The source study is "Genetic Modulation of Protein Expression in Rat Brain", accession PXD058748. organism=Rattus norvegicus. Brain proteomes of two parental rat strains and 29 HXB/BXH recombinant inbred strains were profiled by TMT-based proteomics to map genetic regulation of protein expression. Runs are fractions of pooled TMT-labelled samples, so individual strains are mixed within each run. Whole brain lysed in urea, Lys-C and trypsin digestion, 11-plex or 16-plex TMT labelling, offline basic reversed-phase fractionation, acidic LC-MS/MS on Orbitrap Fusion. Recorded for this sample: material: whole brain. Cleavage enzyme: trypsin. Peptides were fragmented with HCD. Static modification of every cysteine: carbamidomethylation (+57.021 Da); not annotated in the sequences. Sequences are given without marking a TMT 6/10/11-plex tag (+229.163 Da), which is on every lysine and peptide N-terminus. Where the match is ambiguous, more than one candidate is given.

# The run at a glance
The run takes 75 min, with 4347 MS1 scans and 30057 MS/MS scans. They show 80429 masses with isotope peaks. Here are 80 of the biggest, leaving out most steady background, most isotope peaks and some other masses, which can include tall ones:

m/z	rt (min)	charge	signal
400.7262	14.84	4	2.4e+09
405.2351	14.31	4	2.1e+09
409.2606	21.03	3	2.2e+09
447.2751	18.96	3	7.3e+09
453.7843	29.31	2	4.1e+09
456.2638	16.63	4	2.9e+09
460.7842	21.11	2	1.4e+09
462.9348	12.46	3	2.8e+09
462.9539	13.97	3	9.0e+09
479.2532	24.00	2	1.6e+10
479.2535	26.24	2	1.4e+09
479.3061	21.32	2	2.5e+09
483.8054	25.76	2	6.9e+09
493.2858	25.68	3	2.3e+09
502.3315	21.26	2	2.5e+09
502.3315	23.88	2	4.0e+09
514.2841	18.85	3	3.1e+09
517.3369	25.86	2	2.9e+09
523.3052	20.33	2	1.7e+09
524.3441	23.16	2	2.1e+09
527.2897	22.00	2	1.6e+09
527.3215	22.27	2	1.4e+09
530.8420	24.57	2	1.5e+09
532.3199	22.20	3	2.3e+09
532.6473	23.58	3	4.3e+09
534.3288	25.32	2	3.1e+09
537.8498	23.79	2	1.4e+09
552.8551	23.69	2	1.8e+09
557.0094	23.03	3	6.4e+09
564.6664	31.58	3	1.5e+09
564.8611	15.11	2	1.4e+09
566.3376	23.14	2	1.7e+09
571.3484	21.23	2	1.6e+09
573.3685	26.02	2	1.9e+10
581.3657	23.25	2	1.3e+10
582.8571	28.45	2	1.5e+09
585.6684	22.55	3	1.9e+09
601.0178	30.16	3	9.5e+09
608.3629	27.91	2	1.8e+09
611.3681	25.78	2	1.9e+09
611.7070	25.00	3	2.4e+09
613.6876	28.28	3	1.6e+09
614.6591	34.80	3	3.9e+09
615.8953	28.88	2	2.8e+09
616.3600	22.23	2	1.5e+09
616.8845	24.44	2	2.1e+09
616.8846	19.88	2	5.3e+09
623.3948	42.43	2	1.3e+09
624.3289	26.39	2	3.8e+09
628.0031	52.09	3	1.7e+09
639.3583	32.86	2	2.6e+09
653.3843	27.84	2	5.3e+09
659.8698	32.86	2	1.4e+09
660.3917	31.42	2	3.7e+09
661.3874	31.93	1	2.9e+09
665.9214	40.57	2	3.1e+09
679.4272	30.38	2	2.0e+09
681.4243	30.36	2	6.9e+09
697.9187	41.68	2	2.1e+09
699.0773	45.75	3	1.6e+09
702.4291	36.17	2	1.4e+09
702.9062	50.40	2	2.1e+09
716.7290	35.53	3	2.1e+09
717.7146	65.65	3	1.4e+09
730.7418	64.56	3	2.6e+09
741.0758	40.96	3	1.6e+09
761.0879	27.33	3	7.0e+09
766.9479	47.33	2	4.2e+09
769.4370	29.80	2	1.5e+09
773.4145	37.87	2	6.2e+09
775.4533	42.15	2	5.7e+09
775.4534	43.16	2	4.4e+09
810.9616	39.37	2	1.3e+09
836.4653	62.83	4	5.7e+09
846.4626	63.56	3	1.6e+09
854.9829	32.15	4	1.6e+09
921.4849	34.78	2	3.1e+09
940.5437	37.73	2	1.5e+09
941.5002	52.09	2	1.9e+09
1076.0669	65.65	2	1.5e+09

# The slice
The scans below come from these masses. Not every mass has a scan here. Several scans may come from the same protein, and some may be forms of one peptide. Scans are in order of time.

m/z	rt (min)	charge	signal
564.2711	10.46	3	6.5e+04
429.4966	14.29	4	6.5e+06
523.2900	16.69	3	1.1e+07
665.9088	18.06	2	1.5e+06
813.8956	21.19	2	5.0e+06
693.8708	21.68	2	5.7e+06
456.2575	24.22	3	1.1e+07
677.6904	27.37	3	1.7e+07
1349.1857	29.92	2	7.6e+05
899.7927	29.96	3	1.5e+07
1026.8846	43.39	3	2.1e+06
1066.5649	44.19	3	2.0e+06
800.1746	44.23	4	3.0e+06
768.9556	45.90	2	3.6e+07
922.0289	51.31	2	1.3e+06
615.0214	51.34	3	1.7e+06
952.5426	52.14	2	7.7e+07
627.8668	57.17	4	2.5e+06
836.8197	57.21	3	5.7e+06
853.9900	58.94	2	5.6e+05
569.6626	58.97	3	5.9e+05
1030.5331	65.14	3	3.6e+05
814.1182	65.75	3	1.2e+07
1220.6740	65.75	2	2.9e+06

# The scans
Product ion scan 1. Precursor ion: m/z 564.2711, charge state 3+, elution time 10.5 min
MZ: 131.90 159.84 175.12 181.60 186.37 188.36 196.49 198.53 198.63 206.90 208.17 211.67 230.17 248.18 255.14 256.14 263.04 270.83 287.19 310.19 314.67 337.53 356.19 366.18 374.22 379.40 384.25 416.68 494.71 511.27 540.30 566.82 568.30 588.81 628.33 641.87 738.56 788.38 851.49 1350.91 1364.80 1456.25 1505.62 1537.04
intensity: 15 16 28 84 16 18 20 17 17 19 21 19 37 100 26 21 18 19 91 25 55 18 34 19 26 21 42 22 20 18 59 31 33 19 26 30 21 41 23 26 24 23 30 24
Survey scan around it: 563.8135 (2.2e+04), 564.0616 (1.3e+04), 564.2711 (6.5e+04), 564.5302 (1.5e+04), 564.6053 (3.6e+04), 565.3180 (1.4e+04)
Likeliest peptide: GPPM[+15.9949]M[+15.9949]GAGYGHGAAR
Estimated confidence: confident
Other contenders: none close
Source protein: XK-related protein 6 (Xkr6, Q5GH57)
What each peak is: 175.12 -> y1+, 374.22 -> y4+, 511.27 -> y5+, 256.14 -> y5++, 568.30 -> y6+, 366.18 -> y7++, 788.38 -> y8+, 287.19 -> b1+, 384.25 -> b2+, 628.33 -> b4+, 230.17 -> tag ion

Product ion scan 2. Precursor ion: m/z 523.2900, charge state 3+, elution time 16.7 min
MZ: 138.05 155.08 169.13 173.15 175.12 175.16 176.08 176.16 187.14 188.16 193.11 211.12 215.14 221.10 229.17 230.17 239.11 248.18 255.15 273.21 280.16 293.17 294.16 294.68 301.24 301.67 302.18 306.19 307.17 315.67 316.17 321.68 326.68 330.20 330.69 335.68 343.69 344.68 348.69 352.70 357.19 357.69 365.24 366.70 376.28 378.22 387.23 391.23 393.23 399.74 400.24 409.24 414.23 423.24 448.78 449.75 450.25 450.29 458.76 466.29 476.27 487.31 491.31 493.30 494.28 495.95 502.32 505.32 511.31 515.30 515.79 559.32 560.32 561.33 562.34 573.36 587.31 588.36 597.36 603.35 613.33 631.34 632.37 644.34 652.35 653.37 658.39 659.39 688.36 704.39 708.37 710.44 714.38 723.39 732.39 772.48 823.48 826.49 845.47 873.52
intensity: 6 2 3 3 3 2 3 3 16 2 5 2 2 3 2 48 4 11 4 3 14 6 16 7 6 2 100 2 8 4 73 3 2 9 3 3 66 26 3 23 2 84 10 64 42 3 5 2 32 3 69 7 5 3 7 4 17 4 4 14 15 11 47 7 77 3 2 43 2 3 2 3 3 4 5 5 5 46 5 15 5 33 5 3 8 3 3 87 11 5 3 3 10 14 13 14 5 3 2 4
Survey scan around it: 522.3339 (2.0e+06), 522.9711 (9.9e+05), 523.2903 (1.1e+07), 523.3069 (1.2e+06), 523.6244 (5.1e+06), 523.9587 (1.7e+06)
Likeliest peptide: YTHTIAM[+15.9949]EK
Estimated confidence: confident
Other contenders: none close
Source protein: Polyribonucleotide nucleotidyltransferase 1, mitochondrial (Pnpt1, G3V6G7)
What each peak is: 376.28 -> y1+, 505.32 -> y2+, 652.35 -> y3+, 326.68 -> y3++, 723.39 -> y4+, 393.23 -> b1+, 494.28 -> b2+, 631.34 -> b3+, 316.17 -> b3++, 732.39 -> b4+, 366.70 -> b4++, 845.47 -> b5+, 423.24 -> b5++, 458.76 -> b6++, 487.31 -> y2-H2O+, 588.36 -> y3-CH4SO+, 294.68 -> y3-CH4SO++, 659.39 -> y4-CH4SO+, 772.48 -> y5-CH4SO+, 873.52 -> y6-CH4SO+, 476.27 -> b2-H2O+, 613.33 -> b3-H2O+, 307.17 -> b3-H2O++, 714.38 -> b4-H2O+, 357.69 -> b4-H2O++, 414.23 -> b5-H2O++, 449.75 -> b6-H2O++, 365.24 -> a1+, 466.29 -> a2+, 603.35 -> a3+, 704.39 -> a4+, 187.14 -> int. TI-CO, 211.12 -> int. TH-CO, 215.14 -> int. TI, 221.10 -> int. TH-H2O, 239.11 -> int. TH, 230.17 -> tag ion

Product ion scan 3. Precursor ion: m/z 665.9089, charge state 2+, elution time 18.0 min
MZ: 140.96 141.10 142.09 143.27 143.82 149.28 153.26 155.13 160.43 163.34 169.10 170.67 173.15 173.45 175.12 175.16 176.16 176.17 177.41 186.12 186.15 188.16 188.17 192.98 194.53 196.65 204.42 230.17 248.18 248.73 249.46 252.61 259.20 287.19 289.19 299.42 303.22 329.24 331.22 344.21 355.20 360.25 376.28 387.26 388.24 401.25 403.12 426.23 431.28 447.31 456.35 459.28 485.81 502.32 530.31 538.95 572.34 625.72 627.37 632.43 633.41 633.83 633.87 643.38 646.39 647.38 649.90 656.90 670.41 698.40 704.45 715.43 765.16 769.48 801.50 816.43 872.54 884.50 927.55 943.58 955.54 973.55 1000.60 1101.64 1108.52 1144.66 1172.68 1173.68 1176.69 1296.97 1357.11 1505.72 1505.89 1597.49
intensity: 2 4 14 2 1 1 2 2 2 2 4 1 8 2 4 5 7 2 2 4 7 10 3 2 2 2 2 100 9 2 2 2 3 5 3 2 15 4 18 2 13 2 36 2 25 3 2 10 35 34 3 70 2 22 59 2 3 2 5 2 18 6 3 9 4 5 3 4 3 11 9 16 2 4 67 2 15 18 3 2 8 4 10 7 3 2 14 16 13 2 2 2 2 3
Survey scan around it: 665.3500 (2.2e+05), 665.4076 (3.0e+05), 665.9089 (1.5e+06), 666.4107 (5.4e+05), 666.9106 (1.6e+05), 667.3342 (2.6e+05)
Likeliest peptide: TGAATGAVPK
Estimated confidence: probable
Other contenders: none close
Source protein: Armadillo repeat containing, X-linked 2 (Armcx2, A0A8I5ZLU9)
What each peak is: 376.28 -> y1+, 801.50 -> y6+, 401.25 -> y6++, 872.54 -> y7+, 943.58 -> y8+, 1000.60 -> y9+, 331.22 -> b1+, 388.24 -> b2+, 459.28 -> b3+, 530.31 -> b4+, 955.54 -> b9+, 303.22 -> a1+, 360.25 -> a2+, 431.28 -> a3+, 502.32 -> a4+, 927.55 -> a9+, 656.90 -> precursor-H2O++, 230.17 -> tag ion

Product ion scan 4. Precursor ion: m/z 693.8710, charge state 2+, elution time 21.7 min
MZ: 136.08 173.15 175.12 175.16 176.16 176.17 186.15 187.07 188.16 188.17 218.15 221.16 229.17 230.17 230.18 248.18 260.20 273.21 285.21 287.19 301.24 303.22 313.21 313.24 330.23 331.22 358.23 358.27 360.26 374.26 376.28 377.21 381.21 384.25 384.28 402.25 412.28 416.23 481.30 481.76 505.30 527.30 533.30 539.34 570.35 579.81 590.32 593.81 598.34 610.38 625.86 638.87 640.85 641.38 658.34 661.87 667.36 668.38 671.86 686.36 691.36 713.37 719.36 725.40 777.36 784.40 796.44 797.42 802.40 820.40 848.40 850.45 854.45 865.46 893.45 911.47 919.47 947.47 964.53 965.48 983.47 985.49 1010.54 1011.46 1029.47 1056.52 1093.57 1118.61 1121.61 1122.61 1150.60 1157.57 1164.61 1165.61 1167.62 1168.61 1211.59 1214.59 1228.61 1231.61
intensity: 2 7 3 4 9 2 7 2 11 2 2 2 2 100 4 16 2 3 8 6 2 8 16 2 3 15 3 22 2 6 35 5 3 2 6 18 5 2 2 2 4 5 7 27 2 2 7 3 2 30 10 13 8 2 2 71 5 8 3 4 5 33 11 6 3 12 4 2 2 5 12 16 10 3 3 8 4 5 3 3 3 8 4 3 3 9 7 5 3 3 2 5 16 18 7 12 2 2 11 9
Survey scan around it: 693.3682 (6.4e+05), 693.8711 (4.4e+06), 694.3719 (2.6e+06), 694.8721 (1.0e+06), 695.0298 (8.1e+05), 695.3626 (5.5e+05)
Likeliest peptide: TAMGEEYK
Estimated confidence: confident
Other contenders: none close
Source protein: Tryptophan--tRNA ligase, cytoplasmic (Wars1, Q6P7B0)
What each peak is: 376.28 -> y1+, 539.34 -> y2+, 668.38 -> y3+, 797.42 -> y4+, 854.45 -> y5+, 985.49 -> y6+, 1056.52 -> y7+, 331.22 -> b1+, 402.25 -> b2+, 533.30 -> b3+, 590.32 -> b4+, 719.36 -> b5+, 848.40 -> b6+, 1011.46 -> b7+, 358.27 -> y1-H2O+, 384.25 -> b2-H2O+, 303.22 -> a1+, 374.26 -> a2+, 505.30 -> a3+, 691.36 -> a5+, 820.40 -> a6+, 983.47 -> a7+, 136.08 -> imm Y, 230.17 -> tag ion

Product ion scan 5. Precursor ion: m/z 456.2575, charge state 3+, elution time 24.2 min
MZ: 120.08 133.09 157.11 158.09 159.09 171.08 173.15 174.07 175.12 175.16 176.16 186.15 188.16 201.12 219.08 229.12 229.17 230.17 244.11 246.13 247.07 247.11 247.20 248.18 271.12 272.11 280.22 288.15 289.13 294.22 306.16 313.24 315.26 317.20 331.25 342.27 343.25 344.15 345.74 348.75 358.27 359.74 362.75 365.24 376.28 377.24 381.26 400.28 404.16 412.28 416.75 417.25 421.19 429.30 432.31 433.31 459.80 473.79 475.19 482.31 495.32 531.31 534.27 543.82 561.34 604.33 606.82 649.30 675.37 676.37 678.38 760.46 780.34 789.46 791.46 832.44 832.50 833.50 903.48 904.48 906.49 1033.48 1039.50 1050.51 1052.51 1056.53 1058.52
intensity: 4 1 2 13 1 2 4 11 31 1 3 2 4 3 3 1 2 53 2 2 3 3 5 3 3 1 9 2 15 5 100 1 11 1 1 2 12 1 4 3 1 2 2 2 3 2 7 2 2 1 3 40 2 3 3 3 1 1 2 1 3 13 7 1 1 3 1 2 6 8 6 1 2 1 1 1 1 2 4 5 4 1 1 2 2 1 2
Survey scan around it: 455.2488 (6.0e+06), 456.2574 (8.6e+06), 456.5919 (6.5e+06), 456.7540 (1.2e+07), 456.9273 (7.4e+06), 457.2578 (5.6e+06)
Likeliest peptide: KMDLDMR
Estimated confidence: confident
Other contenders: none close
Source protein: Nitric oxide synthase 1 (Nos1, P29476)
What each peak is: 175.12 -> y1+, 306.16 -> y2+, 421.19 -> y3+, 534.27 -> y4+, 649.30 -> y5+, 780.34 -> y6+, 294.22 -> b1++, 359.74 -> b2++, 833.50 -> b3+, 417.25 -> b3++, 473.79 -> b4++, 531.31 -> b5++, 157.11 -> y1-H2O+, 158.09 -> y1-NH3+, 288.15 -> y2-H2O+, 289.13 -> y2-NH3+, 404.16 -> y3-NH3+, 201.12 -> int. DL-CO, 219.08 -> int. MD-CO, 229.12 -> int. DL, 247.07 -> int. MD, 344.15 -> int. DLD, 475.19 -> int. MDLD, 230.17 -> tag ion

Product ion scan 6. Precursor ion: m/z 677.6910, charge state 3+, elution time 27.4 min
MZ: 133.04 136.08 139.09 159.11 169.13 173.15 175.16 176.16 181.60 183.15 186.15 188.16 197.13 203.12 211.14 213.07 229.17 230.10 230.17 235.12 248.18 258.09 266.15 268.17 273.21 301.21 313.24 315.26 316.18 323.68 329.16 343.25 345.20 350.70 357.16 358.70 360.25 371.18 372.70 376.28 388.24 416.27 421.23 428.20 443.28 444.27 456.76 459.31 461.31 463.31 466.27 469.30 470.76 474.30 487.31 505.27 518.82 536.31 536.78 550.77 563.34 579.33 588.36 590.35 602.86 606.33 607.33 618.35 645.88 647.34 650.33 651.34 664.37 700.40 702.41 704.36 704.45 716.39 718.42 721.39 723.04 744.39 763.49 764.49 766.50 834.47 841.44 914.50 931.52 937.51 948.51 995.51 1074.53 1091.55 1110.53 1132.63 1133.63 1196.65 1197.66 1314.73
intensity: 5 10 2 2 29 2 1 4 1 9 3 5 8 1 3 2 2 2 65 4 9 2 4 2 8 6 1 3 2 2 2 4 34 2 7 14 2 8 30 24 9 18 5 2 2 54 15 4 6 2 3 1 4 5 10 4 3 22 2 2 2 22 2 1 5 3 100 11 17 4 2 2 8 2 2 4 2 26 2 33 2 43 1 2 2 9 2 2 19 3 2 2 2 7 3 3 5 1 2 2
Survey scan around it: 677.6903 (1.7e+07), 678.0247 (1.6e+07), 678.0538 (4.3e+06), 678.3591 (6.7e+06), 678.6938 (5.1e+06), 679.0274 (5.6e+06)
Likeliest peptide: DVYHPVCPLGQCK
Estimated confidence: confident
Other contenders: none close
Source protein: Diacylglycerol kinase (Dgkh, D3ZSZ6)
What each peak is: 376.28 -> y1+, 536.31 -> y2+, 664.37 -> y3+, 721.39 -> y4+, 834.47 -> y5+, 931.52 -> y6+, 466.27 -> y6++, 1091.55 -> y7+, 345.20 -> b1+, 444.27 -> b2+, 607.33 -> b3+, 744.39 -> b4+, 372.70 -> b4++, 841.44 -> b5+, 421.23 -> b5++, 470.76 -> b6++, 550.77 -> b7++, 647.34 -> y3-NH3+, 704.36 -> y4-NH3+, 914.50 -> y6-NH3+, 1074.53 -> y7-NH3+, 416.27 -> a2+, 579.33 -> a3+, 716.39 -> a4+, 169.13 -> int. PV-CO, 183.15 -> int. PL-CO, 197.13 -> int. PV, 211.14 -> int. PL, 230.10 -> int. CP-CO, 235.12 -> int. HP, 258.09 -> int. CP, 268.17 -> int. PLG, 357.16 -> int. PVC, 371.18 -> int. CPL, 428.20 -> int. CPLG, 133.04 -> imm C(cam), 136.08 -> imm Y, 230.17 -> tag ion

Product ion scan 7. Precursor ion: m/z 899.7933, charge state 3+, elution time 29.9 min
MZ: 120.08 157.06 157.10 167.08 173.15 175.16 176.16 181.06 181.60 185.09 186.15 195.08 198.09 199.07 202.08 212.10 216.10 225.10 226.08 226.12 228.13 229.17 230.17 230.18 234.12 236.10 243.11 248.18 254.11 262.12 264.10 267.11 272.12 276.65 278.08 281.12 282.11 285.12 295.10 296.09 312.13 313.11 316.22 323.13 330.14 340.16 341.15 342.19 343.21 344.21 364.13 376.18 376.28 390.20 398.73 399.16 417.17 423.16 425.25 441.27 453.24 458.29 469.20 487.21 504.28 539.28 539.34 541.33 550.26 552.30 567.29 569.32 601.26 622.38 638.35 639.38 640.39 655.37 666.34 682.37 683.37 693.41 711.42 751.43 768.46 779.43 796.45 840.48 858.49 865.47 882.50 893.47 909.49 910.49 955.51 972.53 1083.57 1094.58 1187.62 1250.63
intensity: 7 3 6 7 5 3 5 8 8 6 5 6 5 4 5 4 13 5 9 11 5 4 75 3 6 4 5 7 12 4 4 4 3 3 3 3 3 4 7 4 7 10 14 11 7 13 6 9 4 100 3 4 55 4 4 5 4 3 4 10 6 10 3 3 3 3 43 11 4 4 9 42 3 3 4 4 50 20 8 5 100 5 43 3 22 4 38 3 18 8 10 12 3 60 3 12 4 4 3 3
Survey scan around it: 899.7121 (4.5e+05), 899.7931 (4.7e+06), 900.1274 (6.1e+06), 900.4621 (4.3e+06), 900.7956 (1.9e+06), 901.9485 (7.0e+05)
Likeliest peptide: NPQNINPSSSQNSQNFATYK
Estimated confidence: confident
Other contenders: none close
Source protein: Glutamate receptor 2 (Gria2, P19491)
What each peak is: 376.28 -> y1+, 539.34 -> y2+, 640.39 -> y3+, 711.42 -> y4+, 858.49 -> y5+, 972.53 -> y6+, 1187.62 -> y8+, 344.21 -> b1+, 441.27 -> b2+, 569.32 -> b3+, 683.37 -> b4+, 796.45 -> b5+, 910.49 -> b6+, 1094.58 -> b8+, 622.38 -> y3-H2O+, 693.41 -> y4-H2O+, 840.48 -> y5-H2O+, 955.51 -> y6-NH3+, 1083.57 -> y7-NH3+, 552.30 -> b3-NH3+, 666.34 -> b4-NH3+, 779.43 -> b5-NH3+, 893.47 -> b6-NH3+, 1250.63 -> b10-H2O+, 316.22 -> a1+, 541.33 -> a3+, 655.37 -> a4+, 768.46 -> a5+, 882.50 -> a6+, 157.10 -> int. PS-CO, 167.08 -> int. PS-H2O, 185.09 -> int. PS, 198.09 -> int. SQ-H2O, 202.08 -> int. NS, 212.10 -> int. NP, 216.10 -> int. SQ, 226.12 -> int. PQ, 228.13 -> int. NI, 234.12 -> int. NF-CO, 243.11 -> int. QN, 254.11 -> int. PSS-H2O, 262.12 -> int. NF, 272.12 -> int. PSS, 312.13 -> int. SQN-H2O, 330.14 -> int. SQN, 340.16 -> int. PQN, 417.17 -> int. SSQN, 453.24 -> int. PQNI, 487.21 -> int. PSSSQ, 567.29 -> int. PQNIN, 601.26 -> int. PSSSQN, 120.08 -> imm F, 230.17 -> tag ion

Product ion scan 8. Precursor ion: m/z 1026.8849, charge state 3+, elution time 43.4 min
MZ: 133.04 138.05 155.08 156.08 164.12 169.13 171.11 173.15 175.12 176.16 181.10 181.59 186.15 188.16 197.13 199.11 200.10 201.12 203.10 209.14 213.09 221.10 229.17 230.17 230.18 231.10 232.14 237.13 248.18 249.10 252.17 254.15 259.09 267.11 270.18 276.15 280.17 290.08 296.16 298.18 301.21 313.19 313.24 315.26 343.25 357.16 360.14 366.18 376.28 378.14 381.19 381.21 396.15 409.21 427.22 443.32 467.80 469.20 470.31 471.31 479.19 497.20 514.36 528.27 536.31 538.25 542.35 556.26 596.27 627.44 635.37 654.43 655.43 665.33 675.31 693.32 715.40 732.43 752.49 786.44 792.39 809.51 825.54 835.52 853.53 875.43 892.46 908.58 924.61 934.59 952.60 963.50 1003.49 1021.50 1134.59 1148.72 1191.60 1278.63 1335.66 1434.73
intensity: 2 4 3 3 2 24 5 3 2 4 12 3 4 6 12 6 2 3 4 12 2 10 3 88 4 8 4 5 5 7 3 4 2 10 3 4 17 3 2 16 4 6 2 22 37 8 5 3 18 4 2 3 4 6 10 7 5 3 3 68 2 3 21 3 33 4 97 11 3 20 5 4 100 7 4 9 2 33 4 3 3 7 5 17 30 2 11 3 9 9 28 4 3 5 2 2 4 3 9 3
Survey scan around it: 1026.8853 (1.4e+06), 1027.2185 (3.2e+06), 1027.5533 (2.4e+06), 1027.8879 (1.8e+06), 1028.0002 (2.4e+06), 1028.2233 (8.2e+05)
Likeliest peptide: IQALPTVPVTEEHVGSGLECPVCK
Estimated confidence: confident
Other contenders: none close
Source protein: RING-type E3 ubiquitin transferase (Rnf126, A0ABZ3NNE8)
What each peak is: 376.28 -> y1+, 536.31 -> y2+, 635.37 -> y3+, 732.43 -> y4+, 892.46 -> y5+, 1021.50 -> y6+, 1134.59 -> y7+, 1191.60 -> y8+, 1278.63 -> y9+, 1335.66 -> y10+, 1434.73 -> y11+, 343.25 -> b1+, 471.31 -> b2+, 542.35 -> b3+, 655.43 -> b4+, 752.49 -> b5+, 853.53 -> b6+, 952.60 -> b7+, 1148.72 -> b9+, 715.40 -> y4-NH3+, 875.43 -> y5-NH3+, 1003.49 -> y6-H2O+, 835.52 -> b6-H2O+, 934.59 -> b7-H2O+, 315.26 -> a1+, 443.32 -> a2+, 514.36 -> a3+, 627.44 -> a4+, 825.54 -> a6+, 924.61 -> a7+, 169.13 -> int. VP-CO, 171.11 -> int. GL, 181.10 -> int. PT-H2O, 197.13 -> int. VP, 199.11 -> int. PT, 200.10 -> int. QA, 201.12 -> int. TV, 203.10 -> int. TE-CO, 209.14 -> int. HV-CO, 213.09 -> int. TE-H2O, 231.10 -> int. TE, 237.13 -> int. HV, 249.10 -> int. EH-H2O, 259.09 -> int. EE, 267.11 -> int. EH, 280.17 -> int. PTV-H2O, 290.08 -> int. EC, 298.18 -> int. PTV, 313.19 -> int. QAL, 357.16 -> int. CPV, 360.14 -> int. TEE, 366.18 -> int. EHV, 378.14 -> int. EEH-H2O, 381.19 -> int. HVGS, 396.15 -> int. EEH, 427.22 -> int. PVTE, 497.20 -> int. TEEH, 556.26 -> int. PVTEE, 693.32 -> int. PVTEEH, 133.04 -> imm C(cam), 230.17 -> tag ion

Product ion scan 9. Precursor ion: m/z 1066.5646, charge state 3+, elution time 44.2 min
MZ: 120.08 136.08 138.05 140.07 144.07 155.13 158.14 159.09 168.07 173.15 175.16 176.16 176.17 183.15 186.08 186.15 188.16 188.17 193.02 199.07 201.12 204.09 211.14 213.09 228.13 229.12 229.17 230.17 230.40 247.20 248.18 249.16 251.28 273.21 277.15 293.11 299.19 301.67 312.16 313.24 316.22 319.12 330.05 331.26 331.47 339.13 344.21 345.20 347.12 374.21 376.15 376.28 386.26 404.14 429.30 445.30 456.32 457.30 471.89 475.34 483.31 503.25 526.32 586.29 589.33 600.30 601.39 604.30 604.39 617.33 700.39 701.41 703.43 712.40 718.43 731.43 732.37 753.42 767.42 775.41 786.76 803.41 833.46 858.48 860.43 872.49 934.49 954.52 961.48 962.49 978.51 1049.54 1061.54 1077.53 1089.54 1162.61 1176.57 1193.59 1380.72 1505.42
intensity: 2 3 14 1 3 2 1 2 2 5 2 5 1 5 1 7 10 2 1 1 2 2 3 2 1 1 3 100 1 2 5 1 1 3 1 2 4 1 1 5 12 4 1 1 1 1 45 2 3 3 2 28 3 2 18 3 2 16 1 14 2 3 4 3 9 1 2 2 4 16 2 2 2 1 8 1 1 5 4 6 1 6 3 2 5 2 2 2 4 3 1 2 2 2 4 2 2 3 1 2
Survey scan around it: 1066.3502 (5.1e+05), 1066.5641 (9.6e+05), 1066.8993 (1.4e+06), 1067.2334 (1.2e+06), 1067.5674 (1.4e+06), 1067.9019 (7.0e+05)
Likeliest peptide: NICWGTQSKPLYETVEDNEVK
Estimated confidence: confident
Other contenders: none close
Source protein: Mitochondrial ribosomal protein S30 (Mrps30, A0A8I6AUY4)
What each peak is: 376.28 -> y1+, 475.34 -> y2+, 604.39 -> y3+, 718.43 -> y4+, 833.46 -> y5+, 962.49 -> y6+, 1162.61 -> y8+, 344.21 -> b1+, 457.30 -> b2+, 617.33 -> b3+, 803.41 -> b4+, 860.43 -> b5+, 961.48 -> b6+, 1089.54 -> b7+, 1176.57 -> b8+, 767.42 -> b9++, 872.49 -> b11++, 701.41 -> y4-NH3+, 600.30 -> b3-NH3+, 316.22 -> a1+, 429.30 -> a2+, 589.33 -> a3+, 775.41 -> a4+, 1061.54 -> a7+, 183.15 -> int. PL-CO, 201.12 -> int. TV, 211.14 -> int. PL, 229.12 -> int. VE, 249.16 -> int. LY-CO, 277.15 -> int. LY, 293.11 -> int. YE, 319.12 -> int. CW-CO, 347.12 -> int. CW, 374.21 -> int. PLY, 404.14 -> int. CWG, 445.30 -> int. SK, 503.25 -> int. PLYE, 604.30 -> int. PLYET, 136.08 -> imm Y, 159.09 -> imm W, 230.17 -> tag ion

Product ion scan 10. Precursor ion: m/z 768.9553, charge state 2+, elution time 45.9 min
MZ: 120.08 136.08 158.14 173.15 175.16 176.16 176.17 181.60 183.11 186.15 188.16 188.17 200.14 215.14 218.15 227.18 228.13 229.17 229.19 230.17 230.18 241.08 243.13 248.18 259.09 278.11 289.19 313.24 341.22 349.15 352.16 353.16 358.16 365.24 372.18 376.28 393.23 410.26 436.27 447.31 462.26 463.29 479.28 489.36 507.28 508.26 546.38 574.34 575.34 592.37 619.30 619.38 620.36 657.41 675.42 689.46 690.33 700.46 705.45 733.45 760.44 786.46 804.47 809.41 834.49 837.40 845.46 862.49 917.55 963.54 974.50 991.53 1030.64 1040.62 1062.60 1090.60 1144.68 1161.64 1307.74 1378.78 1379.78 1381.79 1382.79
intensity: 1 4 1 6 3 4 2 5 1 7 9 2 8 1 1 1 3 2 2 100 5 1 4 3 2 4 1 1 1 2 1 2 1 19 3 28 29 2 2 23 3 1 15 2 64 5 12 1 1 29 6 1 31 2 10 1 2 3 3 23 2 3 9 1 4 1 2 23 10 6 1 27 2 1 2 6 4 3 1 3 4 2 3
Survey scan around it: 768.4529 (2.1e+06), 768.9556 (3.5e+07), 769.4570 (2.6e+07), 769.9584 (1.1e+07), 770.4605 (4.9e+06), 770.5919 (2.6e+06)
Likeliest peptide: YNILEEVAK
Estimated confidence: confident
Other contenders: none close
Source protein: Nitric oxide synthase 1 (Nos1, P29476)
What each peak is: 376.28 -> y1+, 447.31 -> y2+, 546.38 -> y3+, 675.42 -> y4+, 804.47 -> y5+, 917.55 -> y6+, 1030.64 -> y7+, 1144.68 -> y8+, 393.23 -> b1+, 507.28 -> b2+, 620.36 -> b3+, 733.45 -> b4+, 862.49 -> b5+, 991.53 -> b6+, 1090.60 -> b7+, 1161.64 -> b8+, 657.41 -> y4-H2O+, 786.46 -> y5-H2O+, 845.46 -> b5-NH3+, 974.50 -> b6-NH3+, 365.24 -> a1+, 479.28 -> a2+, 592.37 -> a3+, 705.45 -> a4+, 834.49 -> a5+, 963.54 -> a6+, 1062.60 -> a7+, 760.44 -> precursor-NH3++, 200.14 -> int. NI-CO, 215.14 -> int. LE-CO, 227.18 -> int. IL, 228.13 -> int. NI, 241.08 -> int. EE-H2O, 243.13 -> int. LE, 259.09 -> int. EE, 341.22 -> int. NIL, 358.16 -> int. EEV, 372.18 -> int. LEE, 136.08 -> imm Y, 230.17 -> tag ion

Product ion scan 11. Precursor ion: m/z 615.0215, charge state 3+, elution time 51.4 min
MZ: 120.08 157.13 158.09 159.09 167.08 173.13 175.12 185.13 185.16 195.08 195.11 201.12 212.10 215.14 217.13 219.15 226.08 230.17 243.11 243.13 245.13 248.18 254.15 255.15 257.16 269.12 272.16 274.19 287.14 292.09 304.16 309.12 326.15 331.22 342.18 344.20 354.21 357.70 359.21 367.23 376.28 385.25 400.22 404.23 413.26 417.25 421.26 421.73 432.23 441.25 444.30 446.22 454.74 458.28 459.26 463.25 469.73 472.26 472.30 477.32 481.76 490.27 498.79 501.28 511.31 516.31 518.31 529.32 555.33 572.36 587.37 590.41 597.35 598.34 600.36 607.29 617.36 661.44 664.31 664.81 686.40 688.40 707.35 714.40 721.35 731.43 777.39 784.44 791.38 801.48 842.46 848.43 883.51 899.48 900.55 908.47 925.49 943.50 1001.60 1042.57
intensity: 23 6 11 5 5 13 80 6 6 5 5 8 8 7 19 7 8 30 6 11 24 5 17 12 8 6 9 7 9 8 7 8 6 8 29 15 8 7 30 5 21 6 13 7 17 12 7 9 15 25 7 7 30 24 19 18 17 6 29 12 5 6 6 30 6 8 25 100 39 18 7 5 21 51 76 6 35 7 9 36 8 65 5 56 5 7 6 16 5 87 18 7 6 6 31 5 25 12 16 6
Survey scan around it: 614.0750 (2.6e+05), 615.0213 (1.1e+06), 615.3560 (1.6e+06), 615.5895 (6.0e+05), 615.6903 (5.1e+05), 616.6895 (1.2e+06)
Likeliest peptide: ELGANQTVIASILER
Estimated confidence: confident
Other contenders: none close
Source protein: Transcription termination factor 2, mitochondrial (Mterf2, Q5XIE2)
What each peak is: 175.12 -> y1+, 304.16 -> y2+, 417.25 -> y3+, 617.36 -> y5+, 688.40 -> y6+, 801.48 -> y7+, 900.55 -> y8+, 1001.60 -> y9+, 359.21 -> b1+, 472.30 -> b2+, 529.32 -> b3+, 600.36 -> b4+, 714.40 -> b5+, 842.46 -> b6+, 943.50 -> b7+, 1042.57 -> b8+, 158.09 -> y1-NH3+, 287.14 -> y2-NH3+, 400.22 -> y3-NH3+, 511.31 -> b3-H2O+, 925.49 -> b7-H2O+, 331.22 -> a1+, 444.30 -> a2+, 572.36 -> a4+, 686.40 -> a5+, 157.13 -> int. IA-CO, 173.13 -> int. TV-CO, 185.13 -> int. IA, 201.12 -> int. TV, 215.14 -> int. LE-CO, 243.11 -> int. NQ, 243.13 -> int. LE, 254.15 -> int. IAS-H2O, 272.16 -> int. IAS, 385.25 -> int. TVIA, 230.17 -> tag ion

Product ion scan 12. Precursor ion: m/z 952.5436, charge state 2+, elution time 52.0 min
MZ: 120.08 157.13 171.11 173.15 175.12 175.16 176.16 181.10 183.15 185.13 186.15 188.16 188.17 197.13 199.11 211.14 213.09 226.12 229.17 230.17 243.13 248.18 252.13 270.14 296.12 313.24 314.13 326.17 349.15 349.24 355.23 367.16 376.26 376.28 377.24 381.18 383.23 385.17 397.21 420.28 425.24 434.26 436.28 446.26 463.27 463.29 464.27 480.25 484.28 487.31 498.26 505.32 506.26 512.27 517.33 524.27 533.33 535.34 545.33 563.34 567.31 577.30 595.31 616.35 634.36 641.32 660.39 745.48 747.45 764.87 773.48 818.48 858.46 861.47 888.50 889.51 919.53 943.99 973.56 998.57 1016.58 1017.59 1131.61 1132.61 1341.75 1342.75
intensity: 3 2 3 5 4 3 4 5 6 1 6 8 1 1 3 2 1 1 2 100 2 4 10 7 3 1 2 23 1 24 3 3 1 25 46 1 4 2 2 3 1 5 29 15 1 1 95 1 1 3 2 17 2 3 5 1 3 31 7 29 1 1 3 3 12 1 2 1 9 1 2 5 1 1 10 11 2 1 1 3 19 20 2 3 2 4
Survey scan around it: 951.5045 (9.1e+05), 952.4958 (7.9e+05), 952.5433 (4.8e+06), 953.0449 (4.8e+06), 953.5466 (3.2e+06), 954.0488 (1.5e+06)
Likeliest peptide: FSVPLDPTALEEK
Estimated confidence: confident
Other contenders: none close
Source protein: Synaptotagmin-12 (Syt12, P97610)
What each peak is: 376.28 -> y1+, 505.32 -> y2+, 634.36 -> y3+, 747.45 -> y4+, 818.48 -> y5+, 919.53 -> y6+, 1016.58 -> y7+, 1131.61 -> y8+, 1341.75 -> y10+, 377.24 -> b1+, 464.27 -> b2+, 563.34 -> b3+, 660.39 -> b4+, 773.48 -> b5+, 888.50 -> b6+, 487.31 -> y2-H2O+, 616.35 -> y3-H2O+, 998.57 -> y7-H2O+, 446.26 -> b2-H2O+, 545.33 -> b3-H2O+, 349.24 -> a1+, 436.28 -> a2+, 535.34 -> a3+, 745.48 -> a5+, 157.13 -> int. AL-CO, 171.11 -> int. PT-CO, 181.10 -> int. PT-H2O, 183.15 -> int. PL-CO, 185.13 -> int. AL, 197.13 -> int. VP, 199.11 -> int. PT, 211.14 -> int. PL, 213.09 -> int. DP, 243.13 -> int. LE, 252.13 -> int. PTA-H2O, 270.14 -> int. PTA, 296.12 -> int. DPT-H2O, 314.13 -> int. DPT, 326.17 -> int. PLD, 383.23 -> int. PTAL, 385.17 -> int. DPTA, 425.24 -> int. VPLD, 512.27 -> int. PTALE, 524.27 -> int. PLDPT, 595.31 -> int. PLDPTA, 641.32 -> int. PTALEE, 120.08 -> imm F, 230.17 -> tag ion, 889.51 -> b6+ isotope, 1017.59 -> y7+ isotope

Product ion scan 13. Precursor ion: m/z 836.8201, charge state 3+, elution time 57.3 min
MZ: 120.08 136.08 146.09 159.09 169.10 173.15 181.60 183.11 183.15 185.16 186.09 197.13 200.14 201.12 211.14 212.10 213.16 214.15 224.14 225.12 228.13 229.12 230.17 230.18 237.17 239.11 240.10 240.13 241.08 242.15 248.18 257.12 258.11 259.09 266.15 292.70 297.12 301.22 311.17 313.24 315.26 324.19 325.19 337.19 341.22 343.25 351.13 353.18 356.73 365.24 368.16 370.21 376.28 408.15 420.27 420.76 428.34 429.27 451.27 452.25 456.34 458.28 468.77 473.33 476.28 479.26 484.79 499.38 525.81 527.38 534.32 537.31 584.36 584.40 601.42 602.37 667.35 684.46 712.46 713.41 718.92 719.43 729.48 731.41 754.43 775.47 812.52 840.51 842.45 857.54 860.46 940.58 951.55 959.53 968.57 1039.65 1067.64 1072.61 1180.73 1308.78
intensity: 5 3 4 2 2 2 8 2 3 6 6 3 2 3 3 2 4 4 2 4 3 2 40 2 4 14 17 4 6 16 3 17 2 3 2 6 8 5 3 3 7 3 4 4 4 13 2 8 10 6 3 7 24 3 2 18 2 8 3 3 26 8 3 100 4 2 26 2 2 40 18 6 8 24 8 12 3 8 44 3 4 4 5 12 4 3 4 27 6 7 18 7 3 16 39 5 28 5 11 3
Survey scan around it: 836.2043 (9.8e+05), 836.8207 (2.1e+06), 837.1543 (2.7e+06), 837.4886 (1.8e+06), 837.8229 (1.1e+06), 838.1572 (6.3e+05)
Likeliest peptide: LLAGQQQVLQQLVEEEPK
Estimated confidence: confident
Other contenders: none close
Source protein: 1-phosphatidylinositol 4,5-bisphosphate phosphodiesterase (Plcb3, Q45QJ4)
What each peak is: 376.28 -> y1+, 473.33 -> y2+, 237.17 -> y2++, 602.37 -> y3+, 731.41 -> y4+, 860.46 -> y5+, 959.53 -> y6+, 1072.61 -> y7+, 343.25 -> b1+, 456.34 -> b2+, 527.38 -> b3+, 584.40 -> b4+, 712.46 -> b5+, 840.51 -> b6+, 968.57 -> b7+, 1067.64 -> b8+, 1180.73 -> b9+, 1308.78 -> b10+, 584.36 -> y3-H2O+, 713.41 -> y4-H2O+, 842.45 -> y5-H2O+, 951.55 -> b7-NH3+, 315.26 -> a1+, 428.34 -> a2+, 499.38 -> a3+, 684.46 -> a5+, 812.52 -> a6+, 940.58 -> a7+, 1039.65 -> a8+, 185.16 -> int. VL-CO, 186.09 -> int. GQ, 200.14 -> int. QV-CO, 201.12 -> int. VE-CO, 213.16 -> int. VL, 214.15 -> int. LQ-CO, 228.13 -> int. QV, 229.12 -> int. VE, 241.08 -> int. EE-H2O, 242.15 -> int. LQ, 257.12 -> int. QQ, 259.09 -> int. EE, 341.22 -> int. QVL, 370.21 -> int. LQQ, 230.17 -> tag ion

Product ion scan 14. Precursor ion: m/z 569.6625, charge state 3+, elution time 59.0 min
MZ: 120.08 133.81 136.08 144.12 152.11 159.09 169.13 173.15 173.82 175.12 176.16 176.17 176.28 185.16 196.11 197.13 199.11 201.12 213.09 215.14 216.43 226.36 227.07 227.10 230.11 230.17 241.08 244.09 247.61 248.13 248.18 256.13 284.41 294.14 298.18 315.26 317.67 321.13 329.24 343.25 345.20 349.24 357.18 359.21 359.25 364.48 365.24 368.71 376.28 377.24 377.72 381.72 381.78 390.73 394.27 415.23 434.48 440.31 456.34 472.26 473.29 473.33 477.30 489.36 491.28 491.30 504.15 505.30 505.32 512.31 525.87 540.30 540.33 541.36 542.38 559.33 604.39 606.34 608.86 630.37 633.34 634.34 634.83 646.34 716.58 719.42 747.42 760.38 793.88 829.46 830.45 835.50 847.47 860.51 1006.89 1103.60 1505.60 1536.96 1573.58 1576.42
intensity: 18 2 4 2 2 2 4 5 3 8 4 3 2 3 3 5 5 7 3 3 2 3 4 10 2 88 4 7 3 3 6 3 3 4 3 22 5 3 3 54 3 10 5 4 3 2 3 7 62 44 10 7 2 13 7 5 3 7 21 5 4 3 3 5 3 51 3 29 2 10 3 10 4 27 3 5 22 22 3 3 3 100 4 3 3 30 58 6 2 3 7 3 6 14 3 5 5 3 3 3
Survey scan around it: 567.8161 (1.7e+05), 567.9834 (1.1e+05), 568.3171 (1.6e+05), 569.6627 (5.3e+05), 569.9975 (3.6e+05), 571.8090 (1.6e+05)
Likeliest peptide: FQELLQDLDK
Estimated confidence: confident
Other contenders: none close
Source protein: Large ribosomal subunit protein mL64 (Gadd45gip1, Q5XJW2)
What each peak is: 376.28 -> y1+, 491.30 -> y2+, 604.39 -> y3+, 719.42 -> y4+, 847.47 -> y5+, 377.24 -> b1+, 505.30 -> b2+, 634.34 -> b3+, 747.42 -> b4+, 860.51 -> b5+, 1103.60 -> b7+, 359.25 -> y1-NH3+, 473.29 -> y2-H2O+, 829.46 -> y5-H2O+, 830.45 -> y5-NH3+, 415.23 -> y5-H2O++, 349.24 -> a1+, 477.30 -> a2+, 606.34 -> a3+, 244.09 -> int. QD, 357.18 -> int. LQD, 120.08 -> imm F, 230.17 -> tag ion

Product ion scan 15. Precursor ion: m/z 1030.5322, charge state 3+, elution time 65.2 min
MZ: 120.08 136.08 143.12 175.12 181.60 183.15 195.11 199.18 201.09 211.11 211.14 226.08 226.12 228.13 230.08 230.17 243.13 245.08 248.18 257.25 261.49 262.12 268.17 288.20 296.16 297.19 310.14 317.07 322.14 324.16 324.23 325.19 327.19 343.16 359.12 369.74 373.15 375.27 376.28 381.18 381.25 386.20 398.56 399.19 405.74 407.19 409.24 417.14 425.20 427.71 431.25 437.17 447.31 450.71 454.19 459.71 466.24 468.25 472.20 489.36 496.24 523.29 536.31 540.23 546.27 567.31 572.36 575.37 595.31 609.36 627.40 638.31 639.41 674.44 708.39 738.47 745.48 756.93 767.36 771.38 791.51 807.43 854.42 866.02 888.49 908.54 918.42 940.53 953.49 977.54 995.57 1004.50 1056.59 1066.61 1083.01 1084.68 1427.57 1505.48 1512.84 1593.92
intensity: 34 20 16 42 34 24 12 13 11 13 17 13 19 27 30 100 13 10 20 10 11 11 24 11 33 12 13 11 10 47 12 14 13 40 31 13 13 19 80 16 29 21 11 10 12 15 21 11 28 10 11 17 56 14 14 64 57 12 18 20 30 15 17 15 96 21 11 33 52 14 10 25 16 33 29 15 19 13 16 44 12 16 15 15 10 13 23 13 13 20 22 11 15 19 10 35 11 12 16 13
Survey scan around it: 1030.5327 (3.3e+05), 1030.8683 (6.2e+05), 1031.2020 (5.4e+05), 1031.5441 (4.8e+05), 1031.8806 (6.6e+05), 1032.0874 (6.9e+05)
Likeliest peptide: SNDPQM[+15.9949]VAENFVPPLLDAVLIDYQR
Estimated confidence: probable
Other contenders: none close
Source protein: Exportin-1 (Xpo1, Q80U96)
What each peak is: 175.12 -> y1+, 466.24 -> y3+, 807.43 -> y6+, 977.54 -> y8+, 708.39 -> y12++, 1512.84 -> y13+, 756.93 -> y13++, 431.25 -> b2+, 546.27 -> b3+, 771.38 -> b5+, 918.42 -> b6+, 888.49 -> y7-H2O+, 854.42 -> b6-CH4SO+, 953.49 -> b7-CH4SO+, 324.23 -> int. PLL, 373.15 -> int. PQM[+15.9949], 536.31 -> int. PPLLD, 609.36 -> int. PLLDAV, 120.08 -> imm F, 136.08 -> imm Y, 230.17 -> tag ion

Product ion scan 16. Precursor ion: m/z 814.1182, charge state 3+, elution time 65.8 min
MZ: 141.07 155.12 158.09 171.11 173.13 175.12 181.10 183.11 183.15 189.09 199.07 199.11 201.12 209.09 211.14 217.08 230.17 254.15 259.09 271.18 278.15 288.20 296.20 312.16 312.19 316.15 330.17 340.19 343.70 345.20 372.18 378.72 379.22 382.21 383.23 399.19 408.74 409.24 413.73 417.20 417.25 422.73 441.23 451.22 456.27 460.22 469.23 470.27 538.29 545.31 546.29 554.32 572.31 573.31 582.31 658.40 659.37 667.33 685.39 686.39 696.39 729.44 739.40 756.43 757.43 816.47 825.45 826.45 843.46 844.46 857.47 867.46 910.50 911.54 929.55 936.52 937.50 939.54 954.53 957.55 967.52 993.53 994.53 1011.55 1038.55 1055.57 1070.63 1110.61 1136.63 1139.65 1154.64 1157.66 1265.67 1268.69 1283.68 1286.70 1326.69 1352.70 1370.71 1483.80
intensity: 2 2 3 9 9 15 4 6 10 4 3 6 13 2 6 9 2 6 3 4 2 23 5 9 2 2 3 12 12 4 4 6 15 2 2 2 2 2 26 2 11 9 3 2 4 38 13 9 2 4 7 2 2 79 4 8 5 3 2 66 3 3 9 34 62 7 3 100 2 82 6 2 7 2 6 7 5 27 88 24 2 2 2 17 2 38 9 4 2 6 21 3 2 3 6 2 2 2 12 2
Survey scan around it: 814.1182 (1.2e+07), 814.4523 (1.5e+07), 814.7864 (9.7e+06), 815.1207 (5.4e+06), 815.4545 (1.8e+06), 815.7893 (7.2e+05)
Likeliest peptide: DDLIASILSEVTPTPLEELR
Estimated confidence: confident
Other contenders: none close
Source protein: 1-phosphatidylinositol 4,5-bisphosphate phosphodiesterase (Plcb3, Q45QJ4)
What each peak is: 175.12 -> y1+, 288.20 -> y2+, 417.25 -> y3+, 546.29 -> y4+, 659.37 -> y5+, 756.43 -> y6+, 378.72 -> y6++, 857.47 -> y7+, 954.53 -> y8+, 1055.57 -> y9+, 1154.64 -> y10+, 1283.68 -> y11+, 1370.71 -> y12+, 1483.80 -> y13+, 345.20 -> b1+, 460.22 -> b2+, 573.31 -> b3+, 686.39 -> b4+, 757.43 -> b5+, 844.46 -> b6+, 957.55 -> b7+, 1070.63 -> b8+, 1157.66 -> b9+, 1286.70 -> b10+, 158.09 -> y1-NH3+, 271.18 -> y2-NH3+, 739.40 -> y6-NH3+, 936.52 -> y8-H2O+, 937.50 -> y8-NH3+, 1038.55 -> y9-NH3+, 1136.63 -> y10-H2O+, 1265.67 -> y11-H2O+, 1352.70 -> y12-H2O+, 826.45 -> b6-H2O+, 939.54 -> b7-H2O+, 1139.65 -> b9-H2O+, 1268.69 -> b10-H2O+, 545.31 -> a3+, 658.40 -> a4+, 729.44 -> a5+, 816.47 -> a6+, 929.55 -> a7+, 171.11 -> int. TP-CO, 173.13 -> int. SI-CO, 181.10 -> int. TP-H2O, 183.11 -> int. SI-H2O, 183.15 -> int. PL-CO, 189.09 -> int. SE-CO, 199.07 -> int. SE-H2O, 199.11 -> int. TP, 201.12 -> int. SI, 211.14 -> int. PL, 217.08 -> int. SE, 259.09 -> int. EE, 312.16 -> int. LSE-H2O, 312.19 -> int. TPL, 316.15 -> int. SEV, 330.17 -> int. LSE, 340.19 -> int. PLE, 372.18 -> int. LEE, 409.24 -> int. PTPL, 417.20 -> int. SEVT, 441.23 -> int. TPLE, 469.23 -> int. PLEE, 538.29 -> int. PTPLE, 582.31 -> int. PLEEL, 667.33 -> int. PTPLEE, 230.17 -> tag ion

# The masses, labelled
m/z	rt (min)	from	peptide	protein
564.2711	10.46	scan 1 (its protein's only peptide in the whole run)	GPPM[+15.9949]M[+15.9949]GAGYGHGAAR	Xkr6 (rests on one peptide)
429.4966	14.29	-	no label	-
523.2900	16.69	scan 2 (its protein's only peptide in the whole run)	YTHTIAM[+15.9949]EK	Pnpt1 (rests on one peptide)
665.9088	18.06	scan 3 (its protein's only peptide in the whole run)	TGAATGAVPK	Armcx2 (rests on one peptide)
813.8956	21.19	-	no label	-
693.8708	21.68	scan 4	TAMGEEYK	Wars1
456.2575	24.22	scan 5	KMDLDMR	Nos1
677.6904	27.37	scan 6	DVYHPVCPLGQCK	Dgkh
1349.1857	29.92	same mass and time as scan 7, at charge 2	NPQNINPSSSQNSQNFATYK	Gria2
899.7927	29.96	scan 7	NPQNINPSSSQNSQNFATYK	Gria2
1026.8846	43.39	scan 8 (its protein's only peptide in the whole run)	IQALPTVPVTEEHVGSGLECPVCK	Rnf126 (rests on one peptide)
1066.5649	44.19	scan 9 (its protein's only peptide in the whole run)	NICWGTQSKPLYETVEDNEVK	Mrps30 (rests on one peptide)
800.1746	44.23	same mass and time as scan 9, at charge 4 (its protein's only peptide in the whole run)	NICWGTQSKPLYETVEDNEVK	Mrps30 (rests on one peptide)
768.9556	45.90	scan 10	YNILEEVAK	Nos1
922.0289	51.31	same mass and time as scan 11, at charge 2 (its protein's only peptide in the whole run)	ELGANQTVIASILER	Mterf2 (rests on one peptide)
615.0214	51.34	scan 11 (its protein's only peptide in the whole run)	ELGANQTVIASILER	Mterf2 (rests on one peptide)
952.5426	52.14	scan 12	FSVPLDPTALEEK	Syt12
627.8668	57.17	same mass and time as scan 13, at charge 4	LLAGQQQVLQQLVEEEPK	Plcb3
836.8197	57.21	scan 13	LLAGQQQVLQQLVEEEPK	Plcb3
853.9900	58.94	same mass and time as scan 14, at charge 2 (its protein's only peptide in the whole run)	FQELLQDLDK	Gadd45gip1 (rests on one peptide)
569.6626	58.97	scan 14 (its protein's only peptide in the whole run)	FQELLQDLDK	Gadd45gip1 (rests on one peptide)
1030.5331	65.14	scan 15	SNDPQM[+15.9949]VAENFVPPLLDAVLIDYQR	Xpo1
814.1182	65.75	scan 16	DDLIASILSEVTPTPLEELR	Plcb3
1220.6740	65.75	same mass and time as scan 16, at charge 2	DDLIASILSEVTPTPLEELR	Plcb3

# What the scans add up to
- Scans 5 and 10: 2 peptides of Nitric oxide synthase 1 (Nos1, P29476). These scans cover residues 604-619 of its 1429 residues.
- Scans 13 and 16: 2 peptides of 1-phosphatidylinositol 4,5-bisphosphate phosphodiesterase (Plcb3, Q45QJ4). These scans cover residues 945-964 and 1157-1174 of its 1241 residues.